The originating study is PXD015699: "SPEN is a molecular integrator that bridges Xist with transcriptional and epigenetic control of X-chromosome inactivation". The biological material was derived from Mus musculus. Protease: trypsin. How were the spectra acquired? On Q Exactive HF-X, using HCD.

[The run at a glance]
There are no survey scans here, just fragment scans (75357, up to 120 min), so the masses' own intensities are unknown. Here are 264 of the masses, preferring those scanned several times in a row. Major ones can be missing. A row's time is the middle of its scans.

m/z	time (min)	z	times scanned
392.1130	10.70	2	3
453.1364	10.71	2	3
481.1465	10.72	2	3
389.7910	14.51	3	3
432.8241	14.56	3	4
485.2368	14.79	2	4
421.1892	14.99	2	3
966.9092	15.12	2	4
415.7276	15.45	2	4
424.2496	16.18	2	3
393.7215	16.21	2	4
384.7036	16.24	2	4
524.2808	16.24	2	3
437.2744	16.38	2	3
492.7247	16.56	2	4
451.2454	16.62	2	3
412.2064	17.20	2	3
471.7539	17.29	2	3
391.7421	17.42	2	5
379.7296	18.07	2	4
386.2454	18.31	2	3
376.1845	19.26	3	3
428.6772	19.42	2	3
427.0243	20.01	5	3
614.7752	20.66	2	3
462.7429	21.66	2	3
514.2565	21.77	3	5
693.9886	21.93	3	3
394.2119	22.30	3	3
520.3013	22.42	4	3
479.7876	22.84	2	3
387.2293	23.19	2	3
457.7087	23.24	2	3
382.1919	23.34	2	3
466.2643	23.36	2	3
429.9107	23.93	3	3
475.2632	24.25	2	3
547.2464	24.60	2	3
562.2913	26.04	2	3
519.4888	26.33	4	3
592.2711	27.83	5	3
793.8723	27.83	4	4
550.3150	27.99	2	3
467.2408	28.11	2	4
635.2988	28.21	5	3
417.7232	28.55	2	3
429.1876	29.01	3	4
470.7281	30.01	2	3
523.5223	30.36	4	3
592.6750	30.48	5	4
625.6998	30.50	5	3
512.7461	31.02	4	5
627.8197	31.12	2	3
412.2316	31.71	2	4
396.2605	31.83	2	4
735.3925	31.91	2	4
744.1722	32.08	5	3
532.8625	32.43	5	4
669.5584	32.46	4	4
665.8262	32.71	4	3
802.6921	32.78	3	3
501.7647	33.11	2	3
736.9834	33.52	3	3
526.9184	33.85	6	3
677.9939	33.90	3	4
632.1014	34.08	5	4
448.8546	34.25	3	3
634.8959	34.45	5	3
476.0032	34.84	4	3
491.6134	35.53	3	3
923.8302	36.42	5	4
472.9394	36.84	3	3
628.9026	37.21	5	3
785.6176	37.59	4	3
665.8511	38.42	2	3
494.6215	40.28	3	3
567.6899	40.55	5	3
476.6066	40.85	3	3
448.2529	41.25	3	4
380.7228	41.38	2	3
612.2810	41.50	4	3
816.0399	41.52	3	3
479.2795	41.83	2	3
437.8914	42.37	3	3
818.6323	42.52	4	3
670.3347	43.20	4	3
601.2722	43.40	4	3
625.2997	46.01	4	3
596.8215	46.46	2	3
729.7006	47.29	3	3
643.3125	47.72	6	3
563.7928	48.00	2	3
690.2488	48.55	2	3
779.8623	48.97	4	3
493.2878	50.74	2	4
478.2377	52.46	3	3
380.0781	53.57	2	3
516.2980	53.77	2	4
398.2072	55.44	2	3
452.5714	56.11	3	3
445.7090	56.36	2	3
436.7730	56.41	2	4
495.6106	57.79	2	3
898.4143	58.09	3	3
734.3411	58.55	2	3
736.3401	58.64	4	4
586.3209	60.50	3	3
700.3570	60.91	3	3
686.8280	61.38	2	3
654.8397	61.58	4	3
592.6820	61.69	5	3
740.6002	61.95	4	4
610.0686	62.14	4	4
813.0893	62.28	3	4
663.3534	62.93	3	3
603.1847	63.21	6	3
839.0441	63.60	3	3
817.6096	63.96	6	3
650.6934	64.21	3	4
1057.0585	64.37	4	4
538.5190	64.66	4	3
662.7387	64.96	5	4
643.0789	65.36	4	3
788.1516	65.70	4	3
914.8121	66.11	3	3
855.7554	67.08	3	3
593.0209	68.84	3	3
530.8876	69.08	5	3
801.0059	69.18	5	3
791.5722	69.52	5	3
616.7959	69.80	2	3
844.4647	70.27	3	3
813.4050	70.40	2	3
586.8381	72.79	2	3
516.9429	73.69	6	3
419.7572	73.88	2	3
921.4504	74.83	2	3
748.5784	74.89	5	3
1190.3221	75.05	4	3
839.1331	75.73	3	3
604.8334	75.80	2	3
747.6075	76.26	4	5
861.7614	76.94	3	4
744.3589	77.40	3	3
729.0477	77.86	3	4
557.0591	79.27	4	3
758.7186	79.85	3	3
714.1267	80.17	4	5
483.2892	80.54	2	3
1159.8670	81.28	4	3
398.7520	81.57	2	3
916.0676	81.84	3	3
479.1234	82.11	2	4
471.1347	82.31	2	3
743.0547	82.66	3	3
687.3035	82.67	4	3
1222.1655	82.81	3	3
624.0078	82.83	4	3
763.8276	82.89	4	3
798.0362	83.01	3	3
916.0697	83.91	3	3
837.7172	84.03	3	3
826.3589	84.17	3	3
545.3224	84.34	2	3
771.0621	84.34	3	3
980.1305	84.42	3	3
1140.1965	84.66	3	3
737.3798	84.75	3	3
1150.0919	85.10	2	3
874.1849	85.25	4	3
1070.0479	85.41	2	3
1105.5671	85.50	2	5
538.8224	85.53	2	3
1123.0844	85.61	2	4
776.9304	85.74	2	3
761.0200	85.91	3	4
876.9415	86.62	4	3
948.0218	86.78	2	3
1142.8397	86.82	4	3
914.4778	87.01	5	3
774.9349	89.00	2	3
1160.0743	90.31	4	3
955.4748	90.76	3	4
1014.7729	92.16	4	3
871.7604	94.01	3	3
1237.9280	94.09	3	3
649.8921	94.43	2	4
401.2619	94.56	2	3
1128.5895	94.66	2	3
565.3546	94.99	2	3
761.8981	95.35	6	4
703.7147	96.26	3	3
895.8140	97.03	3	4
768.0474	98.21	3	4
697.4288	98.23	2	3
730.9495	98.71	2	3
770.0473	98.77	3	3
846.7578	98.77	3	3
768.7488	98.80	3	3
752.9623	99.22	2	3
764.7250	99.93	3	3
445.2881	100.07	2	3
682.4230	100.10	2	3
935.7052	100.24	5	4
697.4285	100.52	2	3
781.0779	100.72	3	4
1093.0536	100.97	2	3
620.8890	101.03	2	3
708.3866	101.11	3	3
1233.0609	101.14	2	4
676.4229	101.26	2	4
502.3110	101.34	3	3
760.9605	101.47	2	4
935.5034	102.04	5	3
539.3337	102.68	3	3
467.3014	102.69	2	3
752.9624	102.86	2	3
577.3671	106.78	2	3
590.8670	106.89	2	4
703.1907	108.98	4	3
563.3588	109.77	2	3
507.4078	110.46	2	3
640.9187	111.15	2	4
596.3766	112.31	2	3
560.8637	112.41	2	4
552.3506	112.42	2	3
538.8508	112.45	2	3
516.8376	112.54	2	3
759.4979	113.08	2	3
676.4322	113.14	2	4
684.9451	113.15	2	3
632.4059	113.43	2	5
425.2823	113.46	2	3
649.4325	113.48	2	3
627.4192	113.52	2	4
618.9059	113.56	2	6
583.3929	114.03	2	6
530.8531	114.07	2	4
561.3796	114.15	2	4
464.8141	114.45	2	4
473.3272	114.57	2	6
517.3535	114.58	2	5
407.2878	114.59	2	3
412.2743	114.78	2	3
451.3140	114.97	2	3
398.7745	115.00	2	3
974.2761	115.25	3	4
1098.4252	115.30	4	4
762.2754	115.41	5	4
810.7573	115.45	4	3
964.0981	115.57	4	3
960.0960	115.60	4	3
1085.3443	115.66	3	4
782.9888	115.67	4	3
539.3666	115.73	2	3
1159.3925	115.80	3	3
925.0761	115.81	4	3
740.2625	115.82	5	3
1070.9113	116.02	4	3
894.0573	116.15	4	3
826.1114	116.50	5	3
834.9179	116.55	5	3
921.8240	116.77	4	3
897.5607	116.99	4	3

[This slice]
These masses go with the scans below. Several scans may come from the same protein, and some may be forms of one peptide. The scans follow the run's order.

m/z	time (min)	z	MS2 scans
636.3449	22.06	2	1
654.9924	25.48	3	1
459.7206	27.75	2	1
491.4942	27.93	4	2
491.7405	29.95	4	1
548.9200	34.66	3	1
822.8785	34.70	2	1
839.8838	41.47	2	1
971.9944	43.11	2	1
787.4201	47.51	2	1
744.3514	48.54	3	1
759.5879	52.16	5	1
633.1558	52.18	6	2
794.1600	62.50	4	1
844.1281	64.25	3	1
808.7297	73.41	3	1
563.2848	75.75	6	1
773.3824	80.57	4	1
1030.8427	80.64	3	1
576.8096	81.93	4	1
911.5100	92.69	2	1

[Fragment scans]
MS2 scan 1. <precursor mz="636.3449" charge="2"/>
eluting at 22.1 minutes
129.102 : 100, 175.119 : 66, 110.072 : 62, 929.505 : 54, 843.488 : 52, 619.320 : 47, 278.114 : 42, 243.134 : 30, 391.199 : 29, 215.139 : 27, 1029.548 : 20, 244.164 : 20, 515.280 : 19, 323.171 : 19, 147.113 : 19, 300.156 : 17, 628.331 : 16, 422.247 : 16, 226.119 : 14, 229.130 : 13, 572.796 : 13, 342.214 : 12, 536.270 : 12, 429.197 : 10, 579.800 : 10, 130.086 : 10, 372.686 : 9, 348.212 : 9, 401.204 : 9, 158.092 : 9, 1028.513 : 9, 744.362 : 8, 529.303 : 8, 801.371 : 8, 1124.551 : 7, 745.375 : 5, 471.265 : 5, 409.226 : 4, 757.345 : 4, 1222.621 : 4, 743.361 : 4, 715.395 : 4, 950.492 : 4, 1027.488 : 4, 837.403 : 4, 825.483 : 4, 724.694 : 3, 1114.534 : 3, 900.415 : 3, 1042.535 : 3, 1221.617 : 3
Matched peaks: [(129.102, "y1-18"), (130.086, "y1-17"), (147.113, "y1"), (215.139, "a2"), (243.134, "b2"), (244.164, "y2"), (300.156, "b3"), (401.204, "a4"), (422.247, "y7^2+"), (429.197, "b4"), (515.280, "y9^2+"), (579.800, "y10^2+"), (825.483, "y7-18"), (843.488, "y7"), (900.415, "b8"), (1028.513, "b9"), (1029.548, "y9")]
Assignment: LEGEPSMRKPK
Estimated probability: 99%
Protein: Mitotic deacetylase associated SANT domain protein (Mideas, E9Q2I4)

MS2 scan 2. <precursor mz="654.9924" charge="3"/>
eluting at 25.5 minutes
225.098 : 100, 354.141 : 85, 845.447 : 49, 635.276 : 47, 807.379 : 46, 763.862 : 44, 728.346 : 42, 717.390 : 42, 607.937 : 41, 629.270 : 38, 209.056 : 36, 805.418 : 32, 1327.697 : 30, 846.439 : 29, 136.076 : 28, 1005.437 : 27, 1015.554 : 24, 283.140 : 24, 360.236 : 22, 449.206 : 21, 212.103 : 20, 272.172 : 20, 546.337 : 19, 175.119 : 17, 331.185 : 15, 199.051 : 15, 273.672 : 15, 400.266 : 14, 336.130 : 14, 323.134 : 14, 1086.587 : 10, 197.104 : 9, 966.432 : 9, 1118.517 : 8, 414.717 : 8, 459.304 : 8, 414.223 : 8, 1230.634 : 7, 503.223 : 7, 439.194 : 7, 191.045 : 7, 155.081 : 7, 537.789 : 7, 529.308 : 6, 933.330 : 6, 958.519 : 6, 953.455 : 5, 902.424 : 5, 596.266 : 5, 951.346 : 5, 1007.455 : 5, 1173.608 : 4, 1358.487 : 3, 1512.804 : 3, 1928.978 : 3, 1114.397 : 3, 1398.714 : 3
Matched peaks: [(155.081, "internal-PG"), (175.119, "y1"), (197.104, "a2"), (212.103, "internal-PN"), (225.098, "b2"), (272.172, "y2"), (283.140, "internal-PNA"), (336.130, "b3-18"), (354.141, "b3"), (400.266, "y3"), (414.223, "y7-18^2+"), (414.717, "y7-17^2+"), (439.194, "b9^2+"), (503.223, "b11^2+"), (529.308, "y4"), (717.390, "y6"), (805.418, "y16^2+"), (845.447, "y7"), (1005.437, "b11"), (1015.554, "y9"), (1086.587, "y10"), (1118.517, "b12"), (1230.634, "y12"), (1327.697, "y13")]
Assignment: SHEPNAPGSAGIQTSEKPR
Estimated probability: 99%
Protein: Mitotic deacetylase associated SANT domain protein (Mideas, E9Q2I4)

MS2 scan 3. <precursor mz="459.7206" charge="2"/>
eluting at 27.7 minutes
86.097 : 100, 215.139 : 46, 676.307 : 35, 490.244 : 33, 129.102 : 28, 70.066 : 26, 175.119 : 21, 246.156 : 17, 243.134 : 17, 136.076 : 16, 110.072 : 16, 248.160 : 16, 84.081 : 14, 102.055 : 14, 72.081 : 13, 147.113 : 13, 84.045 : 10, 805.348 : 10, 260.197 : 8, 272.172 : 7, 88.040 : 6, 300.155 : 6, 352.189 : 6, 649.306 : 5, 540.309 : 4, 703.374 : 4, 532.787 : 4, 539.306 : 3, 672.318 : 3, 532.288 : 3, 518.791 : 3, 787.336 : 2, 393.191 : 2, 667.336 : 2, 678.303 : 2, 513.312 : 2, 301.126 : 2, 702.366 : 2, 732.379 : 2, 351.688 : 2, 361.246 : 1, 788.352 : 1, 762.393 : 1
Against scan 1, this peptide measures about 353.25 Da lighter. The peaks in common include that scan's b2 and b3. Shifted by that mass: that scan's y7 to 490.244 (y4 here), y9 to 676.307 (y6 here).
Matched peaks: [(70.066, "Imm-P"), (84.045, "Imm-E-18"), (86.097, "Imm-L/I"), (102.055, "Imm-E"), (175.119, "y1"), (215.139, "a2"), (243.134, "b2"), (300.155, "b3"), (393.191, "y3"), (490.244, "y4"), (676.307, "y6"), (787.336, "y7-18"), (805.348, "y7")]
Assignment: LEGEPSMR
Estimated probability: 99%
Protein: Mitotic deacetylase associated SANT domain protein (Mideas, E9Q2I4)

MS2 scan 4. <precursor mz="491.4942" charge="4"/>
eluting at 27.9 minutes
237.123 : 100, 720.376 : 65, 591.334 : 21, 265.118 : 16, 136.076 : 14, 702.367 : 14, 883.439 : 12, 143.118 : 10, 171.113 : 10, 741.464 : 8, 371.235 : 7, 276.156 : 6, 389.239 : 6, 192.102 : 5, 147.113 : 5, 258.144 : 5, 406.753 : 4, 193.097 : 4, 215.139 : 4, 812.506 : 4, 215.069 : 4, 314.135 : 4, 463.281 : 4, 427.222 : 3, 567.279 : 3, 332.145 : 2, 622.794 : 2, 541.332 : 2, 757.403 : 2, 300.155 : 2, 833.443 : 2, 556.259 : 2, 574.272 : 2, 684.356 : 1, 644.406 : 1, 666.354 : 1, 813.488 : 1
Matched peaks: [(143.118, "a2"), (147.113, "y1"), (171.113, "b2"), (300.155, "b3"), (567.279, "y10^2+"), (622.794, "y11-17^2+"), (833.443, "y7")]
Assignment: AVELASMQDANGSEEKRK
Estimated probability: 90%
Protein: Mitotic deacetylase associated SANT domain protein (Mideas, E9Q2I4)

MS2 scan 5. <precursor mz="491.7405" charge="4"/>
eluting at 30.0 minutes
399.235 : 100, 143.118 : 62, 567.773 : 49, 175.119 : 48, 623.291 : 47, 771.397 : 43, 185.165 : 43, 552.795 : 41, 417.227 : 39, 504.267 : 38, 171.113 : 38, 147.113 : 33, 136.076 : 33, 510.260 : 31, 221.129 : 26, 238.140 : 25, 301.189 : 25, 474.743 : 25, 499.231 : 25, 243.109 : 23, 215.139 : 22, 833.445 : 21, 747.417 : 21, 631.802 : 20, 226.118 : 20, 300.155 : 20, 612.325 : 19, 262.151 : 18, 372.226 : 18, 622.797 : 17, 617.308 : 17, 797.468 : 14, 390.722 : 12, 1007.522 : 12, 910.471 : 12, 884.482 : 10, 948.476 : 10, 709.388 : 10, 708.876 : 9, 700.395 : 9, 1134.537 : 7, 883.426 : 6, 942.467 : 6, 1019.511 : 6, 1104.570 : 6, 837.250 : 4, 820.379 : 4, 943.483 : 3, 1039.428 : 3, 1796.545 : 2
Relative to scan 4, the neutral mass is about 0.99 Da heavier. Shared peaks include scan 4's b2, b3, y1 and y7. Moved by the same mass, divided by the ion's charge: scan 4's y10^2+ to 567.773.
Matched peaks: [(143.118, "a2"), (147.113, "y1"), (171.113, "b2"), (300.155, "b3"), (417.227, "y7^2+"), (474.743, "y8^2+"), (510.260, "y9^2+"), (567.773, "y10^2+"), (622.797, "y11-18^2+"), (623.291, "y11-17^2+"), (631.802, "y11^2+"), (833.445, "y7"), (948.476, "y8"), (1019.511, "y9"), (1134.537, "y10")]
Assignment: AVELASMQDAN[Deamidated]GSEEKRK
Estimated probability: 90%
Protein: Mitotic deacetylase associated SANT domain protein (Mideas, E9Q2I4)

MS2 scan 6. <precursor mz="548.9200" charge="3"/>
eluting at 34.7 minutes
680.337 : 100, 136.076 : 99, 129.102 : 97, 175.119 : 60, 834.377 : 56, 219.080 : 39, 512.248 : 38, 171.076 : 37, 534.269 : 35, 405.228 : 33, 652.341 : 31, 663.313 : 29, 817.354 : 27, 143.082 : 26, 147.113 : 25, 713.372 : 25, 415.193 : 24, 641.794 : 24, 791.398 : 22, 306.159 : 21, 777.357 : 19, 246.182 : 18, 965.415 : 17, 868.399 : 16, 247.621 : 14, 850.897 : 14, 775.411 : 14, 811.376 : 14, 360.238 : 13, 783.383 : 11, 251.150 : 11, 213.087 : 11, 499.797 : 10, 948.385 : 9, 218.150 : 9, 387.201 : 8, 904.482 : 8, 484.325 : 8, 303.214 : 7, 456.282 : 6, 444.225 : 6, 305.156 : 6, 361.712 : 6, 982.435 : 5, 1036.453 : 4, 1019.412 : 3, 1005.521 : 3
Matched peaks: [(175.119, "y1"), (247.621, "b4-18^2+"), (305.156, "b5^2+"), (306.159, "y2"), (387.201, "a3"), (405.228, "y3"), (415.193, "b3"), (512.248, "b4"), (534.269, "y4"), (652.341, "a6"), (663.313, "y5"), (680.337, "b6"), (777.357, "y6"), (783.383, "a7"), (811.376, "b7"), (817.354, "y7-17"), (834.377, "y7"), (868.399, "b8"), (948.385, "y8-17"), (965.415, "y8"), (982.435, "b9"), (1036.453, "y9")]
Assignment: EREPPAMGNEEVMR
Estimated probability: 99%
Protein: Mitotic deacetylase associated SANT domain protein (Mideas, E9Q2I4)

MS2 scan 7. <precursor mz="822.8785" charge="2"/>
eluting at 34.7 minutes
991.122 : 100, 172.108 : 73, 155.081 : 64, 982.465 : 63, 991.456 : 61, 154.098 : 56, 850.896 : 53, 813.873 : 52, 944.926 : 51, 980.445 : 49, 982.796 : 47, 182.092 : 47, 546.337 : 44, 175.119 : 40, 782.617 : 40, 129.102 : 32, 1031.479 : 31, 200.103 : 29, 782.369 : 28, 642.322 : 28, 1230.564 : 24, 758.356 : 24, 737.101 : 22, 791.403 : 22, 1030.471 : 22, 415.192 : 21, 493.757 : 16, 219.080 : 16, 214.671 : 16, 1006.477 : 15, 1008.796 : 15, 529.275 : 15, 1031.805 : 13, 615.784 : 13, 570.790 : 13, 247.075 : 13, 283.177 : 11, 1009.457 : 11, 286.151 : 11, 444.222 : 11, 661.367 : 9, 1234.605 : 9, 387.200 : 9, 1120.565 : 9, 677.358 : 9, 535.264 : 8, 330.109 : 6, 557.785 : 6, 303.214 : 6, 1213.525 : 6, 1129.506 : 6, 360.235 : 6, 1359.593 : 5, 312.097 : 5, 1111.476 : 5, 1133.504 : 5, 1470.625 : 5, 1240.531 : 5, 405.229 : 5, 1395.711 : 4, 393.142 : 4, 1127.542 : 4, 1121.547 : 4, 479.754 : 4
The same neutral mass as scan 6, at another charge and at about the same time. Recurring here: scan 6's b3, y1 and y3.
Matched peaks: [(175.119, "y1"), (286.151, "b2"), (387.200, "a3"), (405.229, "y3"), (415.192, "b3"), (615.784, "y11^2+"), (758.356, "y13^2+"), (813.873, "prec-18^2+"), (1111.476, "b10"), (1133.504, "y10"), (1213.525, "y11-17"), (1230.564, "y11"), (1240.531, "b11"), (1359.593, "y12"), (1470.625, "b13")]
Assignment: EREPPAMGNEEVMR
Estimated probability: 99%
Protein: Mitotic deacetylase associated SANT domain protein (Mideas, E9Q2I4)

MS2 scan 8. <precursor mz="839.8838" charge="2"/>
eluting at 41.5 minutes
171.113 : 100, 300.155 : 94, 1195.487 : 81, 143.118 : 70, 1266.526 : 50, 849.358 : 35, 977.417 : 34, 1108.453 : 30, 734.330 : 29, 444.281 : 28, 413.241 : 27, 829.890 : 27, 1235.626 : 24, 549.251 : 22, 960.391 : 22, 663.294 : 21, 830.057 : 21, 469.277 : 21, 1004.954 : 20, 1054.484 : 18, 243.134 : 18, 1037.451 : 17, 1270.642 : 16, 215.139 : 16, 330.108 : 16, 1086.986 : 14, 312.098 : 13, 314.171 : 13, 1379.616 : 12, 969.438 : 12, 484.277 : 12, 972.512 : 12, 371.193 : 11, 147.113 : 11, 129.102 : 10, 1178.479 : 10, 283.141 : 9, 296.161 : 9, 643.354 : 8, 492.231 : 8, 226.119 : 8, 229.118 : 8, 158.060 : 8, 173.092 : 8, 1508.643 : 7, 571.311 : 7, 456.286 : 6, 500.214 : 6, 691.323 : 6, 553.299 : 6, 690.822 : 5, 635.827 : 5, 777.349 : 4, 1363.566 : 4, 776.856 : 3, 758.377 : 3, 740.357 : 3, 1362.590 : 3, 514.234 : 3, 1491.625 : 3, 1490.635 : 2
Relative to scan 4, the neutral mass is about 284.19 Da lighter. Shared peaks include that scan's b2, b3 and y1. Shifted by that mass: scan 4's y7 to 549.251 (y5 here).
Matched peaks: [(129.102, "y1-18"), (143.118, "a2"), (147.113, "y1"), (171.113, "b2"), (215.139, "internal-EL-28"), (229.118, "internal-VE"), (243.134, "internal-EL"), (296.161, "internal-ELA-18"), (300.155, "b3"), (314.171, "internal-ELA"), (413.241, "b4"), (484.277, "b5"), (492.231, "y4"), (549.251, "y5"), (553.299, "b6-18"), (571.311, "b6"), (663.294, "y6"), (734.330, "y7"), (849.358, "y8"), (960.391, "y9-17"), (977.417, "y9"), (1108.453, "y10"), (1195.487, "y11"), (1266.526, "y12"), (1362.590, "y13-17"), (1379.616, "y13"), (1490.635, "y14-18"), (1491.625, "y14-17"), (1508.643, "y14")]
Assignment: AVELASMQDANGSEEK
Estimated probability: 99%
Protein: Mitotic deacetylase associated SANT domain protein (Mideas, E9Q2I4)

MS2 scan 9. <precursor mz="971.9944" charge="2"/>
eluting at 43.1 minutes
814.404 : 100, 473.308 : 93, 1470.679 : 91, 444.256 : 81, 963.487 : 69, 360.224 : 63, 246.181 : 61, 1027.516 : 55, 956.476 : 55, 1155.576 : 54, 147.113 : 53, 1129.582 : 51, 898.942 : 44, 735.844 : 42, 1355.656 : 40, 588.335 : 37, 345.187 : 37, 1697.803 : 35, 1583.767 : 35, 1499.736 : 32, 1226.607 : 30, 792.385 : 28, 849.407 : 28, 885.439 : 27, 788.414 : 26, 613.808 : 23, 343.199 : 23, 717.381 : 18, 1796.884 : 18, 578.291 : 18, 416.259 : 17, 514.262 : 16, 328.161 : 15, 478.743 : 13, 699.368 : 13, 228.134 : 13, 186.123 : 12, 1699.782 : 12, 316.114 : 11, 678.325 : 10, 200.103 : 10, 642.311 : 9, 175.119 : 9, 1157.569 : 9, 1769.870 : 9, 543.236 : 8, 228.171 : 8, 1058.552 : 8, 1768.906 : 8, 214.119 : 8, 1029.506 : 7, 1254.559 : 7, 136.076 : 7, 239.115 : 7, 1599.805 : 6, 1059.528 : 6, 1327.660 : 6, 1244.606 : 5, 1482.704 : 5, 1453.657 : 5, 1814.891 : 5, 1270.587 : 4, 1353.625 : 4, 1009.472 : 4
Matched peaks: [(147.113, "y1"), (186.123, "internal-NV-28"), (200.103, "internal-AQ"), (214.119, "internal-NV"), (228.134, "internal-LN"), (228.171, "y2-18"), (246.181, "y2"), (316.114, "internal-AED"), (328.161, "b3-17"), (343.199, "y3-17"), (345.187, "b3"), (360.224, "y3"), (416.259, "a4"), (444.256, "b4"), (473.308, "y4"), (478.743, "b10^2+"), (514.262, "b11^2+"), (578.291, "b12^2+"), (588.335, "y5"), (613.808, "b13^2+"), (678.325, "b14^2+"), (717.381, "y6"), (735.844, "b15^2+"), (788.414, "y7"), (792.385, "b16^2+"), (814.404, "b8"), (849.407, "b17^2+"), (885.439, "b9"), (898.942, "b18^2+"), (956.476, "b10"), (963.487, "prec-17^2+"), (1027.516, "b11"), (1058.552, "y10"), (1129.582, "y11"), (1155.576, "b12"), (1226.607, "b13"), (1244.606, "y12"), (1327.660, "a14"), (1355.656, "b14"), (1453.657, "b15-17"), (1470.679, "b15"), (1482.704, "y15-17"), (1499.736, "y15"), (1583.767, "b16"), (1697.803, "b17"), (1796.884, "b18")]
Assignment: STRVPGTDAAAQAEDLNVK
Estimated probability: 99%
Protein: Mitotic deacetylase associated SANT domain protein (Mideas, E9Q2I4)

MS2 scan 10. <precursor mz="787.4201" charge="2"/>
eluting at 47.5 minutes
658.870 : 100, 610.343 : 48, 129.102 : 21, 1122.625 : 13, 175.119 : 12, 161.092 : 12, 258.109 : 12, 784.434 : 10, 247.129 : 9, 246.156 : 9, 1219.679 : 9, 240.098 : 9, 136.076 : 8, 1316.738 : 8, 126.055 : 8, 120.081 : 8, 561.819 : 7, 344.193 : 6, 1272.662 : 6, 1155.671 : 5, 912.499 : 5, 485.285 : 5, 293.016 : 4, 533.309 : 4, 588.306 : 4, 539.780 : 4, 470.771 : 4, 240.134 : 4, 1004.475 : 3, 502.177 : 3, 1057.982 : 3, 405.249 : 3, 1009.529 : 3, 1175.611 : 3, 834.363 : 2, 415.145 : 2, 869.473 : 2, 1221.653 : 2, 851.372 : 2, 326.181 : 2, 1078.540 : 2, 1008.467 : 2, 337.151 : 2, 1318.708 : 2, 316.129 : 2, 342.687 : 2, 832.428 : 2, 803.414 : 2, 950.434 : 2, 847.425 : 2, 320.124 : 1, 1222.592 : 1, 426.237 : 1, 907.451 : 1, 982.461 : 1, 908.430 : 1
Matched peaks: [(175.119, "y1"), (240.098, "b2-18"), (258.109, "b2"), (337.151, "b3-18"), (405.249, "internal-PPPL"), (426.237, "internal-PLQS"), (485.285, "y4-18"), (533.309, "internal-PPPLQ"), (561.819, "y10^2+"), (610.343, "y11^2+"), (658.870, "y12^2+"), (784.434, "y7"), (912.499, "y8"), (1122.625, "y10"), (1219.679, "y11"), (1316.738, "y12")]
Assignment: EQPPPLQSPPQSLR
Estimated probability: 90%
Protein: Mitotic deacetylase associated SANT domain protein (Mideas, E9Q2I4)

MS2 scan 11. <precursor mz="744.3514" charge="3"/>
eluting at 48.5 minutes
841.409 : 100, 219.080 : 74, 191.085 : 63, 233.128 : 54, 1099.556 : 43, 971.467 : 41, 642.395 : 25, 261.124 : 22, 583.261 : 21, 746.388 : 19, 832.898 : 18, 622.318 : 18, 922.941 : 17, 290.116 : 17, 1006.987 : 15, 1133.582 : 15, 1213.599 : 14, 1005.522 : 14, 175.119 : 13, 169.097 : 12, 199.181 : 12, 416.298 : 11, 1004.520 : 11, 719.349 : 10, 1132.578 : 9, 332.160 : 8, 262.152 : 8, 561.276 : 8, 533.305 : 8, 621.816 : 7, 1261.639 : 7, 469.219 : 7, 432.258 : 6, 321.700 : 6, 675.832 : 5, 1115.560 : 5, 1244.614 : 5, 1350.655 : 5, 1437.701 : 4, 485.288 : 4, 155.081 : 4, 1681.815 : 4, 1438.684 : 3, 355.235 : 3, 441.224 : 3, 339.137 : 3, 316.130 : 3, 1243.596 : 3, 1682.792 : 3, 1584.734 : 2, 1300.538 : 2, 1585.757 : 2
Matched peaks: [(169.097, "internal-AP"), (191.085, "a2"), (219.080, "b2"), (233.128, "internal-PY-28"), (261.124, "internal-PY"), (290.116, "b3"), (321.700, "y5^2+"), (332.160, "internal-APY"), (416.298, "y3"), (469.219, "internal-PFSH"), (583.261, "internal-PFSHN"), (642.395, "y5"), (675.832, "y11^2+"), (719.349, "y12^2+"), (832.898, "y14-17^2+"), (841.409, "y14^2+"), (922.941, "y15^2+"), (971.467, "y16^2+"), (1006.987, "y17^2+"), (1099.556, "y9"), (1213.599, "y10"), (1350.655, "y11"), (1437.701, "y12"), (1681.815, "y14")]
Assignment: SMAPYPFSHNPDMNPELRK
Estimated probability: 99%
Protein: Mitotic deacetylase associated SANT domain protein (Mideas, E9Q2I4)

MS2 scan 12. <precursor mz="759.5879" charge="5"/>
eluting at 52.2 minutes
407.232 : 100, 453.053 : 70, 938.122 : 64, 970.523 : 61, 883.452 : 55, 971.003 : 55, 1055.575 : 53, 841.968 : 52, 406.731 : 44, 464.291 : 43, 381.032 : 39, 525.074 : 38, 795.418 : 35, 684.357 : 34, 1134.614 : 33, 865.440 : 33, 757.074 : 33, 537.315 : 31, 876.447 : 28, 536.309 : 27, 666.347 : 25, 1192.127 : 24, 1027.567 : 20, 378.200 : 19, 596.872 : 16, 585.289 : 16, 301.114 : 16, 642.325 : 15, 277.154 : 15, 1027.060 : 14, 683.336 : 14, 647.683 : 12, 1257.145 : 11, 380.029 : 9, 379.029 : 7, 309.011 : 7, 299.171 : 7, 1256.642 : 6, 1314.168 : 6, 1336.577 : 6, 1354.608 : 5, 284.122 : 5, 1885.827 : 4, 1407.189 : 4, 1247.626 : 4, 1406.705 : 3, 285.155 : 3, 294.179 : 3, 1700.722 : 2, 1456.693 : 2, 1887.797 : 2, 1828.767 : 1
Matched peaks: [(285.155, "internal-QVG"), (299.171, "internal-VAQ"), (301.114, "internal-GGAD"), (464.291, "y8^2+"), (585.289, "b6"), (596.872, "y10^2+"), (666.347, "b7-18"), (684.357, "b7"), (841.968, "y14^2+"), (865.440, "b9-18"), (876.447, "y23^3+"), (883.452, "b9"), (938.122, "y26^3+"), (970.523, "y16^2+"), (1027.060, "y17^2+"), (1027.567, "y17^2+ iso1"), (1055.575, "y18^2+"), (1134.614, "y20^2+"), (1192.127, "y21^2+"), (1247.626, "y22-18^2+"), (1256.642, "y22^2+"), (1257.145, "y22^2+ iso1"), (1314.168, "y23^2+"), (1406.705, "y26^2+")]
Assignment: TVGPTEVAQVGGADEDGTGLEQYPTEHKPSVIVTRR
Estimated probability: 90%
Protein: Mitotic deacetylase associated SANT domain protein (Mideas, E9Q2I4)

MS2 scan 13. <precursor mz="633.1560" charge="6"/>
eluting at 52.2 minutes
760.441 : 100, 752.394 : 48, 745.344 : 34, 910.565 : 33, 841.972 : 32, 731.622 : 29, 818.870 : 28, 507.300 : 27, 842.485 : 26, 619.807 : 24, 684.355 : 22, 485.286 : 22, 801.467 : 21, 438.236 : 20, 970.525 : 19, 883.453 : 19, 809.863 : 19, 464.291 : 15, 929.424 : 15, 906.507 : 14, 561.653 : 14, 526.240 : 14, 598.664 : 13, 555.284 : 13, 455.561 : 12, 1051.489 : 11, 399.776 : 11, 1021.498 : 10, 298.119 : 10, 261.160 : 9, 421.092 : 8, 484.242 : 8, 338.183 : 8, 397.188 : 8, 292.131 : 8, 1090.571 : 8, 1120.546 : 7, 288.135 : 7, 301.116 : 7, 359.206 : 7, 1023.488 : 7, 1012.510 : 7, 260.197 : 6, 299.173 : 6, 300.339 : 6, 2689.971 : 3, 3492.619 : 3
Same neutral mass as scan 12, in a different charge state and at about the same time. The peaks in common include scan 12's b7, b9, y8^2+, y14^2+ and y16^2+.
Matched peaks: [(299.173, "internal-VAQ"), (301.116, "internal-GGAD"), (438.236, "b5-18"), (464.291, "y8^2+"), (507.300, "y13^3+"), (561.653, "y14^3+"), (684.355, "b7"), (760.441, "y13^2+"), (841.972, "y14^2+"), (883.453, "b9"), (970.525, "y16^2+")]
Assignment: TVGPTEVAQVGGADEDGTGLEQYPTEHKPSVIVTRR
Estimated probability: 60%
Protein: Mitotic deacetylase associated SANT domain protein (Mideas, E9Q2I4), if the peptide is right

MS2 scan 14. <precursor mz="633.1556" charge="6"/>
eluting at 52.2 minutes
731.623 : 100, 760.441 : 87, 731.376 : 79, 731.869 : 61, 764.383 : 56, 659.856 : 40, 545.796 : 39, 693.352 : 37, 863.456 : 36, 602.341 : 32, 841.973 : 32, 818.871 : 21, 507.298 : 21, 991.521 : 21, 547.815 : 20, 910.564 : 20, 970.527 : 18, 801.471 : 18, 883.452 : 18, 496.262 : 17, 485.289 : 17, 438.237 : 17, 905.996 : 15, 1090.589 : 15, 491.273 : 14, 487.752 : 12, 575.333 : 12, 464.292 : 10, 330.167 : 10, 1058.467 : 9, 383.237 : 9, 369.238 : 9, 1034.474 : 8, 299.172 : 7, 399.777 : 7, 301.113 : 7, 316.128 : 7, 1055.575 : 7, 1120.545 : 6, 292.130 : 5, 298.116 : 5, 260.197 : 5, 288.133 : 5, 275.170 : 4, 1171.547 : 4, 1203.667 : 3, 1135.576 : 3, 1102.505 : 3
Same neutral mass as scan 12, in a different charge state and at about the same time. Shared peaks include scan 12's b9, y8^2+, y14^2+, y16^2+ and y18^2+.
Matched peaks: [(299.172, "internal-VAQ"), (301.113, "internal-GGAD"), (330.167, "internal-TEV"), (438.237, "b5-18"), (464.292, "y8^2+"), (507.298, "y13^3+"), (760.441, "y13^2+"), (841.973, "y14^2+"), (883.452, "b9"), (905.996, "y15^2+"), (910.564, "y8-17"), (970.527, "y16^2+"), (1055.575, "y18^2+")]
Assignment: TVGPTEVAQVGGADEDGTGLEQYPTEHKPSVIVTRR
Estimated probability: 60%
Protein: Mitotic deacetylase associated SANT domain protein (Mideas, E9Q2I4), if the peptide is right

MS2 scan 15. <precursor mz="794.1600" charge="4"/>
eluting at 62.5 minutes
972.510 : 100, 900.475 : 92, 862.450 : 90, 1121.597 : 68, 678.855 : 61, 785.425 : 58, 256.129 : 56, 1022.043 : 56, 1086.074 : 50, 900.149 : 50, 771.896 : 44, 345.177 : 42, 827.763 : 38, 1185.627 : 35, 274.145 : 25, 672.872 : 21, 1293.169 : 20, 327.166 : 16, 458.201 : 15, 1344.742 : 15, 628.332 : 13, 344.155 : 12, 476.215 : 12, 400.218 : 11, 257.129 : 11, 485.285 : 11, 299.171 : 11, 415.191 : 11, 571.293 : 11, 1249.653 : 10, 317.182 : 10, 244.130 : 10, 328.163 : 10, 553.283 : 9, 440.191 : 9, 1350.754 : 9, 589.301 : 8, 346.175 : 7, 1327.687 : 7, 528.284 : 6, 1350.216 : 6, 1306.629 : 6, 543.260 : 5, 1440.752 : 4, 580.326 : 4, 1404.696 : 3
Matched peaks: [(244.130, "internal-TAA"), (256.129, "b3-18"), (299.171, "internal-AQV"), (317.182, "a4"), (327.166, "b4-18"), (328.163, "internal-QQA"), (344.155, "internal-SQQ"), (345.177, "b4"), (400.218, "y3-17"), (415.191, "internal-SQQA"), (458.201, "b5-18"), (476.215, "b5"), (571.293, "b6-18"), (589.301, "b6"), (678.855, "y13^2+"), (771.896, "y14^2+"), (862.450, "y24^3+"), (900.149, "y25^3+"), (900.475, "y25^3+ iso1"), (972.510, "y18^2+"), (1022.043, "y19^2+"), (1086.074, "y20^2+"), (1121.597, "y21^2+"), (1185.627, "y22^2+"), (1249.653, "y23^2+"), (1293.169, "y24^2+"), (1404.696, "b14")]
Assignment: TTAAMLSQQAQVSSVKWPSSVMAPGRGLER
Estimated probability: 90%
Protein: Mitotic deacetylase associated SANT domain protein (Mideas, E9Q2I4)

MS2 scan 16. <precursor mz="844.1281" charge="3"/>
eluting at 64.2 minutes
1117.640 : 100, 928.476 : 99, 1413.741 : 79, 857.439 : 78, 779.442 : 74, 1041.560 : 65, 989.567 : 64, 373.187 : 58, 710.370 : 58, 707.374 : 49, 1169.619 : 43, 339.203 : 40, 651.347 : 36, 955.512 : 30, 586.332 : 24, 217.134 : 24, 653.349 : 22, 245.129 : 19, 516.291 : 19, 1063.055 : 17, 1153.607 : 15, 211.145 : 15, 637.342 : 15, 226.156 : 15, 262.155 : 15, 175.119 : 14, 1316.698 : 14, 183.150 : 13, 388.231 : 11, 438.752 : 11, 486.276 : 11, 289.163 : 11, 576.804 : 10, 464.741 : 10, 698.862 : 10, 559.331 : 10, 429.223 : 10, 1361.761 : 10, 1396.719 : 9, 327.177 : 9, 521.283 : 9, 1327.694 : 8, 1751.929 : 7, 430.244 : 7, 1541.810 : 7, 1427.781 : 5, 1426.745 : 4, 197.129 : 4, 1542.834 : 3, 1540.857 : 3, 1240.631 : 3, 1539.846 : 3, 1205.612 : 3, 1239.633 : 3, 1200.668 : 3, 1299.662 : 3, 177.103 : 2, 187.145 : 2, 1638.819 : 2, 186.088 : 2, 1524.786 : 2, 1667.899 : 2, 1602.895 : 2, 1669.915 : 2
Matched peaks: [(175.119, "y1"), (183.150, "internal-LP-28"), (211.145, "internal-LP"), (217.134, "internal-PF-28"), (226.156, "b2"), (245.129, "internal-PF"), (289.163, "y2"), (327.177, "y5^2+"), (339.203, "internal-PLQ"), (373.187, "internal-QPF"), (388.231, "y3"), (429.223, "y7^2+"), (438.752, "b8^2+"), (464.741, "y8^2+"), (516.291, "y4"), (521.283, "y9^2+"), (576.804, "y10-17^2+"), (651.347, "internal-PPNQTL"), (653.349, "y5"), (698.862, "y12-17^2+"), (707.374, "y12^2+"), (710.370, "y6"), (779.442, "b7"), (857.439, "y7"), (928.476, "y8"), (1041.560, "y9"), (1117.640, "b10"), (1169.619, "y10"), (1299.662, "y11-17"), (1316.698, "y11"), (1361.761, "b12"), (1396.719, "y12-17"), (1413.741, "y12"), (1524.786, "y13-17"), (1541.810, "y13"), (1602.895, "b14"), (1751.929, "y15")]
Assignment: KPPNQTLPLQPFQLAFGHQVNR
Estimated probability: 99%
Protein: Mitotic deacetylase associated SANT domain protein (Mideas, E9Q2I4)

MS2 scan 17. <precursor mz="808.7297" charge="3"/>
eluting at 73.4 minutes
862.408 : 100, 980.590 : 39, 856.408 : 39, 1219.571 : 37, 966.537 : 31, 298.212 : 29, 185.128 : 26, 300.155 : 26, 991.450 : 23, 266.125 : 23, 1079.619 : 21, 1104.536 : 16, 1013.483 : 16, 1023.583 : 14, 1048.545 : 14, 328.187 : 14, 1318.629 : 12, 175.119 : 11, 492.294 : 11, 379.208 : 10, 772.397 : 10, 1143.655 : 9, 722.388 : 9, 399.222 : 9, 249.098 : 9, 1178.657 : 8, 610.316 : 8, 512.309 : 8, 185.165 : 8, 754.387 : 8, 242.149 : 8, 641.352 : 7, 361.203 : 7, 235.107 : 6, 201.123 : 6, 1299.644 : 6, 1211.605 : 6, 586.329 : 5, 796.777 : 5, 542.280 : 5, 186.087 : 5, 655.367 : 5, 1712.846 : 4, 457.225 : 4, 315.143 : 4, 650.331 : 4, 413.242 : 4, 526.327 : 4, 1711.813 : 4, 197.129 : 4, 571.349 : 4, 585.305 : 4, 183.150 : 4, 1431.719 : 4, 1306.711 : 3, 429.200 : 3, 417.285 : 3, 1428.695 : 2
Matched peaks: [(175.119, "y1"), (300.155, "b3"), (399.222, "b4"), (585.305, "b5"), (650.331, "y10^2+"), (856.408, "y13^2+"), (1013.483, "y15^2+"), (1299.644, "y10"), (1428.695, "y11"), (1711.813, "y13")]
Assignment: ADLVWQPWEHLESSWEKQR
Estimated probability: 90%
Protein: Mitotic deacetylase associated SANT domain protein (Mideas, E9Q2I4)
Likely interfering peptide: AILVDLEPGTMDSVR, charge 2, m/z 808.42; its peaks: b2 185.128, b3 298.212, b5 512.309, y8 862.408, y9 991.450, y10 1104.536, y12 1318.629, y13 1431.719

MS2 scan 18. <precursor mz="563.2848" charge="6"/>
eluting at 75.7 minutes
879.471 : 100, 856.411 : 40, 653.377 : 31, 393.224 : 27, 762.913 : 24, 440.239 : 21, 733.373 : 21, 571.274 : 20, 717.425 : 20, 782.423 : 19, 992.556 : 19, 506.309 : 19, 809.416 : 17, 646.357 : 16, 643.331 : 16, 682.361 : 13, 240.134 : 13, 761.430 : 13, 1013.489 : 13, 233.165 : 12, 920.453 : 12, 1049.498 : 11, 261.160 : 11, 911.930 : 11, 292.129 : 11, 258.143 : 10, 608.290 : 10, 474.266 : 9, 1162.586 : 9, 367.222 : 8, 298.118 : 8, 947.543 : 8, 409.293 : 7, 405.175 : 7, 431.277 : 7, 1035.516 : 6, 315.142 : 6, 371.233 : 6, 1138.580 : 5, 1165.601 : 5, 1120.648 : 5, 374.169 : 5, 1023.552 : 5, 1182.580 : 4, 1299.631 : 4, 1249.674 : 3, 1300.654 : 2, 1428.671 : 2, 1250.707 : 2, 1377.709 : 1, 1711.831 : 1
Compared with scan 17, the neutral mass is about 950.50 Da heavier. The peaks in common include scan 17's y10, y11, y13, y13^2+ and y15^2+.
Matched peaks: [(405.175, "internal-AAFD"), (431.277, "y3"), (474.266, "b5"), (571.274, "y13^3+"), (856.411, "y13^2+"), (911.930, "y14-17^2+"), (920.453, "y7"), (1013.489, "y15^2+"), (1049.498, "y8"), (1162.586, "y9"), (1299.631, "y10"), (1428.671, "y11"), (1711.831, "y13")]
Assignment: ALAAFDPHKADLVWQPWEHLESSWEKQR
Estimated probability: 90%
Protein: Mitotic deacetylase associated SANT domain protein (Mideas, E9Q2I4)

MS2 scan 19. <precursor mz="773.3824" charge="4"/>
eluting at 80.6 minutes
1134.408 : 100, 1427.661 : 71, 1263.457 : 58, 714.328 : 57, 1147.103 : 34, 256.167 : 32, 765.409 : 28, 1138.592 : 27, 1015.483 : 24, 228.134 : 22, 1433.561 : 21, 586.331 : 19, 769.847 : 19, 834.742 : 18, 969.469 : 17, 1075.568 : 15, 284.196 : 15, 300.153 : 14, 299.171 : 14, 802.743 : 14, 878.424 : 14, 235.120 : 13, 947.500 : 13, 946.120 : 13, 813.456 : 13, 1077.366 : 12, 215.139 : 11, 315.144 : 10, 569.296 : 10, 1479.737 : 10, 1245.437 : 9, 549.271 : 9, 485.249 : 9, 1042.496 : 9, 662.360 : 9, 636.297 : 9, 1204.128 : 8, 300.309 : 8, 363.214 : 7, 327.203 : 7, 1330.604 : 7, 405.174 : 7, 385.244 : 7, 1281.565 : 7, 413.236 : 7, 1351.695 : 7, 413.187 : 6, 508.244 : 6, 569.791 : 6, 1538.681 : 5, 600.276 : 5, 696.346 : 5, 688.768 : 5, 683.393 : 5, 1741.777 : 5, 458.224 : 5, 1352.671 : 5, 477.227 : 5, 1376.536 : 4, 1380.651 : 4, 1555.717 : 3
Compared with scan 18, this peptide measures about 284.16 Da lighter. Moved by the same mass, divided by the ion's charge: scan 18's y7 to 636.297 (y5 here), y9 to 878.424 (y7 here), y10 to 1015.483 (y8 here), y13 to 1427.661 (y11 here), y13^2+ to 714.328 (y11^2+ here).
Matched peaks: [(256.167, "b3"), (300.153, "internal-ADL"), (327.203, "b4"), (363.214, "internal-PHK"), (405.174, "internal-AAFD"), (508.244, "y8^2+"), (549.271, "y4"), (569.296, "b11^2+"), (636.297, "y5"), (662.360, "internal-PHKADL"), (714.328, "y11^2+"), (769.847, "y12-17^2+"), (834.742, "y20^3+"), (878.424, "y7"), (969.469, "y24^3+"), (1015.483, "y8"), (1330.604, "y10"), (1427.661, "y11"), (1538.681, "y12-17"), (1555.717, "y12"), (1741.777, "y13")]
Assignment: ALAAFDPHKADLVWQPWEHLESSWEK
Estimated probability: 99%
Protein: Mitotic deacetylase associated SANT domain protein (Mideas, E9Q2I4)

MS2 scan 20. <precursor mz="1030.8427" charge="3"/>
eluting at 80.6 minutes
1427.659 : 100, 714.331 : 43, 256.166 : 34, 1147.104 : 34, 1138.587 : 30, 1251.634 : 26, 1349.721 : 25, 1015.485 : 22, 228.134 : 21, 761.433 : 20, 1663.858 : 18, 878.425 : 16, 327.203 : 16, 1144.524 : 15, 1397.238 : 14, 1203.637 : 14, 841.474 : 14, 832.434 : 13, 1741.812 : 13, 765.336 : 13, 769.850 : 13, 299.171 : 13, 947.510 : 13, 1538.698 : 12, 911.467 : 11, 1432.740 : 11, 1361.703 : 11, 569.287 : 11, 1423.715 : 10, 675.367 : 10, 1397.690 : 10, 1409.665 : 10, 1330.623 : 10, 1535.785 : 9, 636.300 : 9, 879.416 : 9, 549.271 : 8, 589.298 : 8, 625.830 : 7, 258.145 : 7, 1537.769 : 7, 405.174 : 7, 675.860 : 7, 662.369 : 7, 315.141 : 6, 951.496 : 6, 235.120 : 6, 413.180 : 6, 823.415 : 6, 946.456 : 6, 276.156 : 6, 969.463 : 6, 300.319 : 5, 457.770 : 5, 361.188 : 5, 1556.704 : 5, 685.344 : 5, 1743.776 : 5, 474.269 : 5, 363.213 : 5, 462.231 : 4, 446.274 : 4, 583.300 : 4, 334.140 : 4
Same neutral mass as scan 19, at another charge and at about the same time. Recurring here: that scan's y5, y7, y8, y10, y11, y11^2+, y13 and y24^3+.
Matched peaks: [(235.120, "internal-PH"), (256.166, "b3"), (258.145, "y2-18"), (276.156, "y2"), (327.203, "b4"), (334.140, "internal-AFD"), (363.213, "internal-PHK"), (405.174, "internal-AAFD"), (413.180, "internal-PWE"), (446.274, "a5"), (462.231, "y3"), (474.269, "b5"), (549.271, "y4"), (569.287, "b11^2+"), (589.298, "b6"), (625.830, "b12^2+"), (636.300, "y5"), (675.367, "b13^2+"), (714.331, "y11^2+"), (765.336, "y6"), (769.850, "y12-17^2+"), (823.415, "b8"), (832.434, "b15^2+"), (878.425, "y7"), (951.496, "b9"), (969.463, "y24^3+"), (1015.485, "y8"), (1144.524, "y9"), (1251.634, "y20^2+"), (1330.623, "y10"), (1349.721, "b13"), (1409.665, "y11-18"), (1427.659, "y11"), (1535.785, "b14"), (1538.698, "y12-17"), (1663.858, "b15"), (1741.812, "y13")]
Assignment: ALAAFDPHKADLVWQPWEHLESSWEK
Estimated probability: 99%
Protein: Mitotic deacetylase associated SANT domain protein (Mideas, E9Q2I4)

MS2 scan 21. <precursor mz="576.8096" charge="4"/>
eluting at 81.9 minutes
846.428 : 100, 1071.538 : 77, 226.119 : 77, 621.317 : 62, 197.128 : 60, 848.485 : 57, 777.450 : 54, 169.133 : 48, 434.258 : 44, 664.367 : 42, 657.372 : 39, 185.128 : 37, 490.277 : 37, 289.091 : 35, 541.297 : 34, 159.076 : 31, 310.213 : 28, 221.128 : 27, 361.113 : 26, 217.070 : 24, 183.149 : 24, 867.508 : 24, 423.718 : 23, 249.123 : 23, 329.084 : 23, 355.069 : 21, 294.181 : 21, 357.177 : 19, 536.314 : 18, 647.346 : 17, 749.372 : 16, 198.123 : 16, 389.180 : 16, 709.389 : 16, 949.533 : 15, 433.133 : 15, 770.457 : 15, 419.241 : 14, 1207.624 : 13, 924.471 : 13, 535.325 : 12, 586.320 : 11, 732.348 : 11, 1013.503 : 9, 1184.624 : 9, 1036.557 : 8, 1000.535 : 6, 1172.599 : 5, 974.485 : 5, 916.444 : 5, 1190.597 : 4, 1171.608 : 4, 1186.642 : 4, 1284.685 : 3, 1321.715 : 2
Matched peaks: [(185.128, "b2"), (310.213, "internal-PVL"), (357.177, "internal-LQD"), (419.241, "y3"), (423.718, "y7^2+"), (490.277, "y4"), (535.325, "internal-PVLPQ"), (541.297, "b5"), (621.317, "y5"), (709.389, "b7"), (732.348, "y6-17"), (749.372, "y6"), (846.428, "y7"), (924.471, "b9"), (974.485, "y8"), (1071.538, "y9"), (1184.624, "y10")]
Assignment: ALLQDPASQPVLPQPQMAFPR
Estimated probability: 99%
Protein: Mitotic deacetylase associated SANT domain protein (Mideas, E9Q2I4)

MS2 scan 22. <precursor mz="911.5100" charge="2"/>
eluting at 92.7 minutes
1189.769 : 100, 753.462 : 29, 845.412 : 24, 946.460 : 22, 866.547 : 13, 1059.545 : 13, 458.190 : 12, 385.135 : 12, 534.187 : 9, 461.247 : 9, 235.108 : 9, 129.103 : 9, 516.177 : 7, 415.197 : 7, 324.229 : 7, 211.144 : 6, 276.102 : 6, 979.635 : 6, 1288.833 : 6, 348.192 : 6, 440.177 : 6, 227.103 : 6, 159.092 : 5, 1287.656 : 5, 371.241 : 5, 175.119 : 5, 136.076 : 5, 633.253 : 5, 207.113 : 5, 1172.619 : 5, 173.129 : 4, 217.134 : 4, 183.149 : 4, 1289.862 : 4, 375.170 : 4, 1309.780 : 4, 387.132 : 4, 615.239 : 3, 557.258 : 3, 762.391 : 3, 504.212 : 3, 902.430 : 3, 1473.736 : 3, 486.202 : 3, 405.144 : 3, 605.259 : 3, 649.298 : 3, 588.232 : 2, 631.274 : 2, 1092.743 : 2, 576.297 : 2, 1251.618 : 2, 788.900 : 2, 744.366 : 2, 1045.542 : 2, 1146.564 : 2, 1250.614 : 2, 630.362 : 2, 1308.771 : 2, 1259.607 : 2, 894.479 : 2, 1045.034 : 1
Matched peaks: [(175.119, "y1"), (183.149, "internal-PL-28"), (211.144, "internal-PL"), (276.102, "internal-SGM"), (324.229, "internal-PLI"), (371.241, "y3"), (375.170, "internal-SGMV"), (385.135, "b4-18"), (405.144, "internal-ESGM"), (516.177, "b5-18"), (534.187, "b5"), (605.259, "a6"), (633.253, "b6"), (753.462, "y7"), (866.547, "y8"), (979.635, "y9"), (1189.769, "y11"), (1288.833, "y12")]
Assignment: EESGMVPLIIPVSVPVR
Estimated probability: 90%
Protein: Mitotic deacetylase associated SANT domain protein (Mideas, E9Q2I4)
Likely interfering peptide: SFIWDLITPTADGQTR, charge 2, m/z 910.96; its peaks: b2 235.108, b3 348.192, y4 461.247, b5 649.298, y8 845.412, y9 946.460, y10 1059.545, y12 1287.656, y13 1473.736

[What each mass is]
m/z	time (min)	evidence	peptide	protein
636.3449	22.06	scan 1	LEGEPSMRKPK	Mideas
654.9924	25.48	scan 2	SHEPNAPGSAGIQTSEKPR	Mideas
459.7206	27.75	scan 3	LEGEPSMR	Mideas
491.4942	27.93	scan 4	AVELASMQDANGSEEKRK	Mideas
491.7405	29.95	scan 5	AVELASMQDAN[Deamidated]GSEEKRK	Mideas
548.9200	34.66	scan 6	EREPPAMGNEEVMR	Mideas
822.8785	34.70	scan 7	EREPPAMGNEEVMR	Mideas
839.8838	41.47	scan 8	AVELASMQDANGSEEK	Mideas
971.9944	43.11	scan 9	STRVPGTDAAAQAEDLNVK	Mideas
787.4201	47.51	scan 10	EQPPPLQSPPQSLR	Mideas
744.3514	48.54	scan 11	SMAPYPFSHNPDMNPELRK	Mideas
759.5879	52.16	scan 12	TVGPTEVAQVGGADEDGTGLEQYPTEHKPSVIVTRR	Mideas
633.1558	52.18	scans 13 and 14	TVGPTEVAQVGGADEDGTGLEQYPTEHKPSVIVTRR (uncertain)	Mideas, if the peptide is right
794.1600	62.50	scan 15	TTAAMLSQQAQVSSVKWPSSVMAPGRGLER	Mideas
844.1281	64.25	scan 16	KPPNQTLPLQPFQLAFGHQVNR	Mideas
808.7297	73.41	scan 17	ADLVWQPWEHLESSWEKQR	Mideas
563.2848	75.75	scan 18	ALAAFDPHKADLVWQPWEHLESSWEKQR	Mideas
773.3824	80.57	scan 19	ALAAFDPHKADLVWQPWEHLESSWEK	Mideas
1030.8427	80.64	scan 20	ALAAFDPHKADLVWQPWEHLESSWEK	Mideas
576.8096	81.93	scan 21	ALLQDPASQPVLPQPQMAFPR	Mideas
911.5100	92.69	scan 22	EESGMVPLIIPVSVPVR	Mideas

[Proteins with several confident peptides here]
- Scans 1, 2, 3, 4, 5, 6, 7, 8, 9, 10, 11, 12, 15, 16, 17, 18, 19, 20, 21 and 22: 17 peptides of Mitotic deacetylase associated SANT domain protein (Mideas, E9Q2I4). These scans cover residues 27-40, 83-112, 209-230, 300-339, 417-430, 468-485, 510-562, 564-593, 732-759 and 980-998 of its 1089 residues. Scans 13 and 14 may belong here too.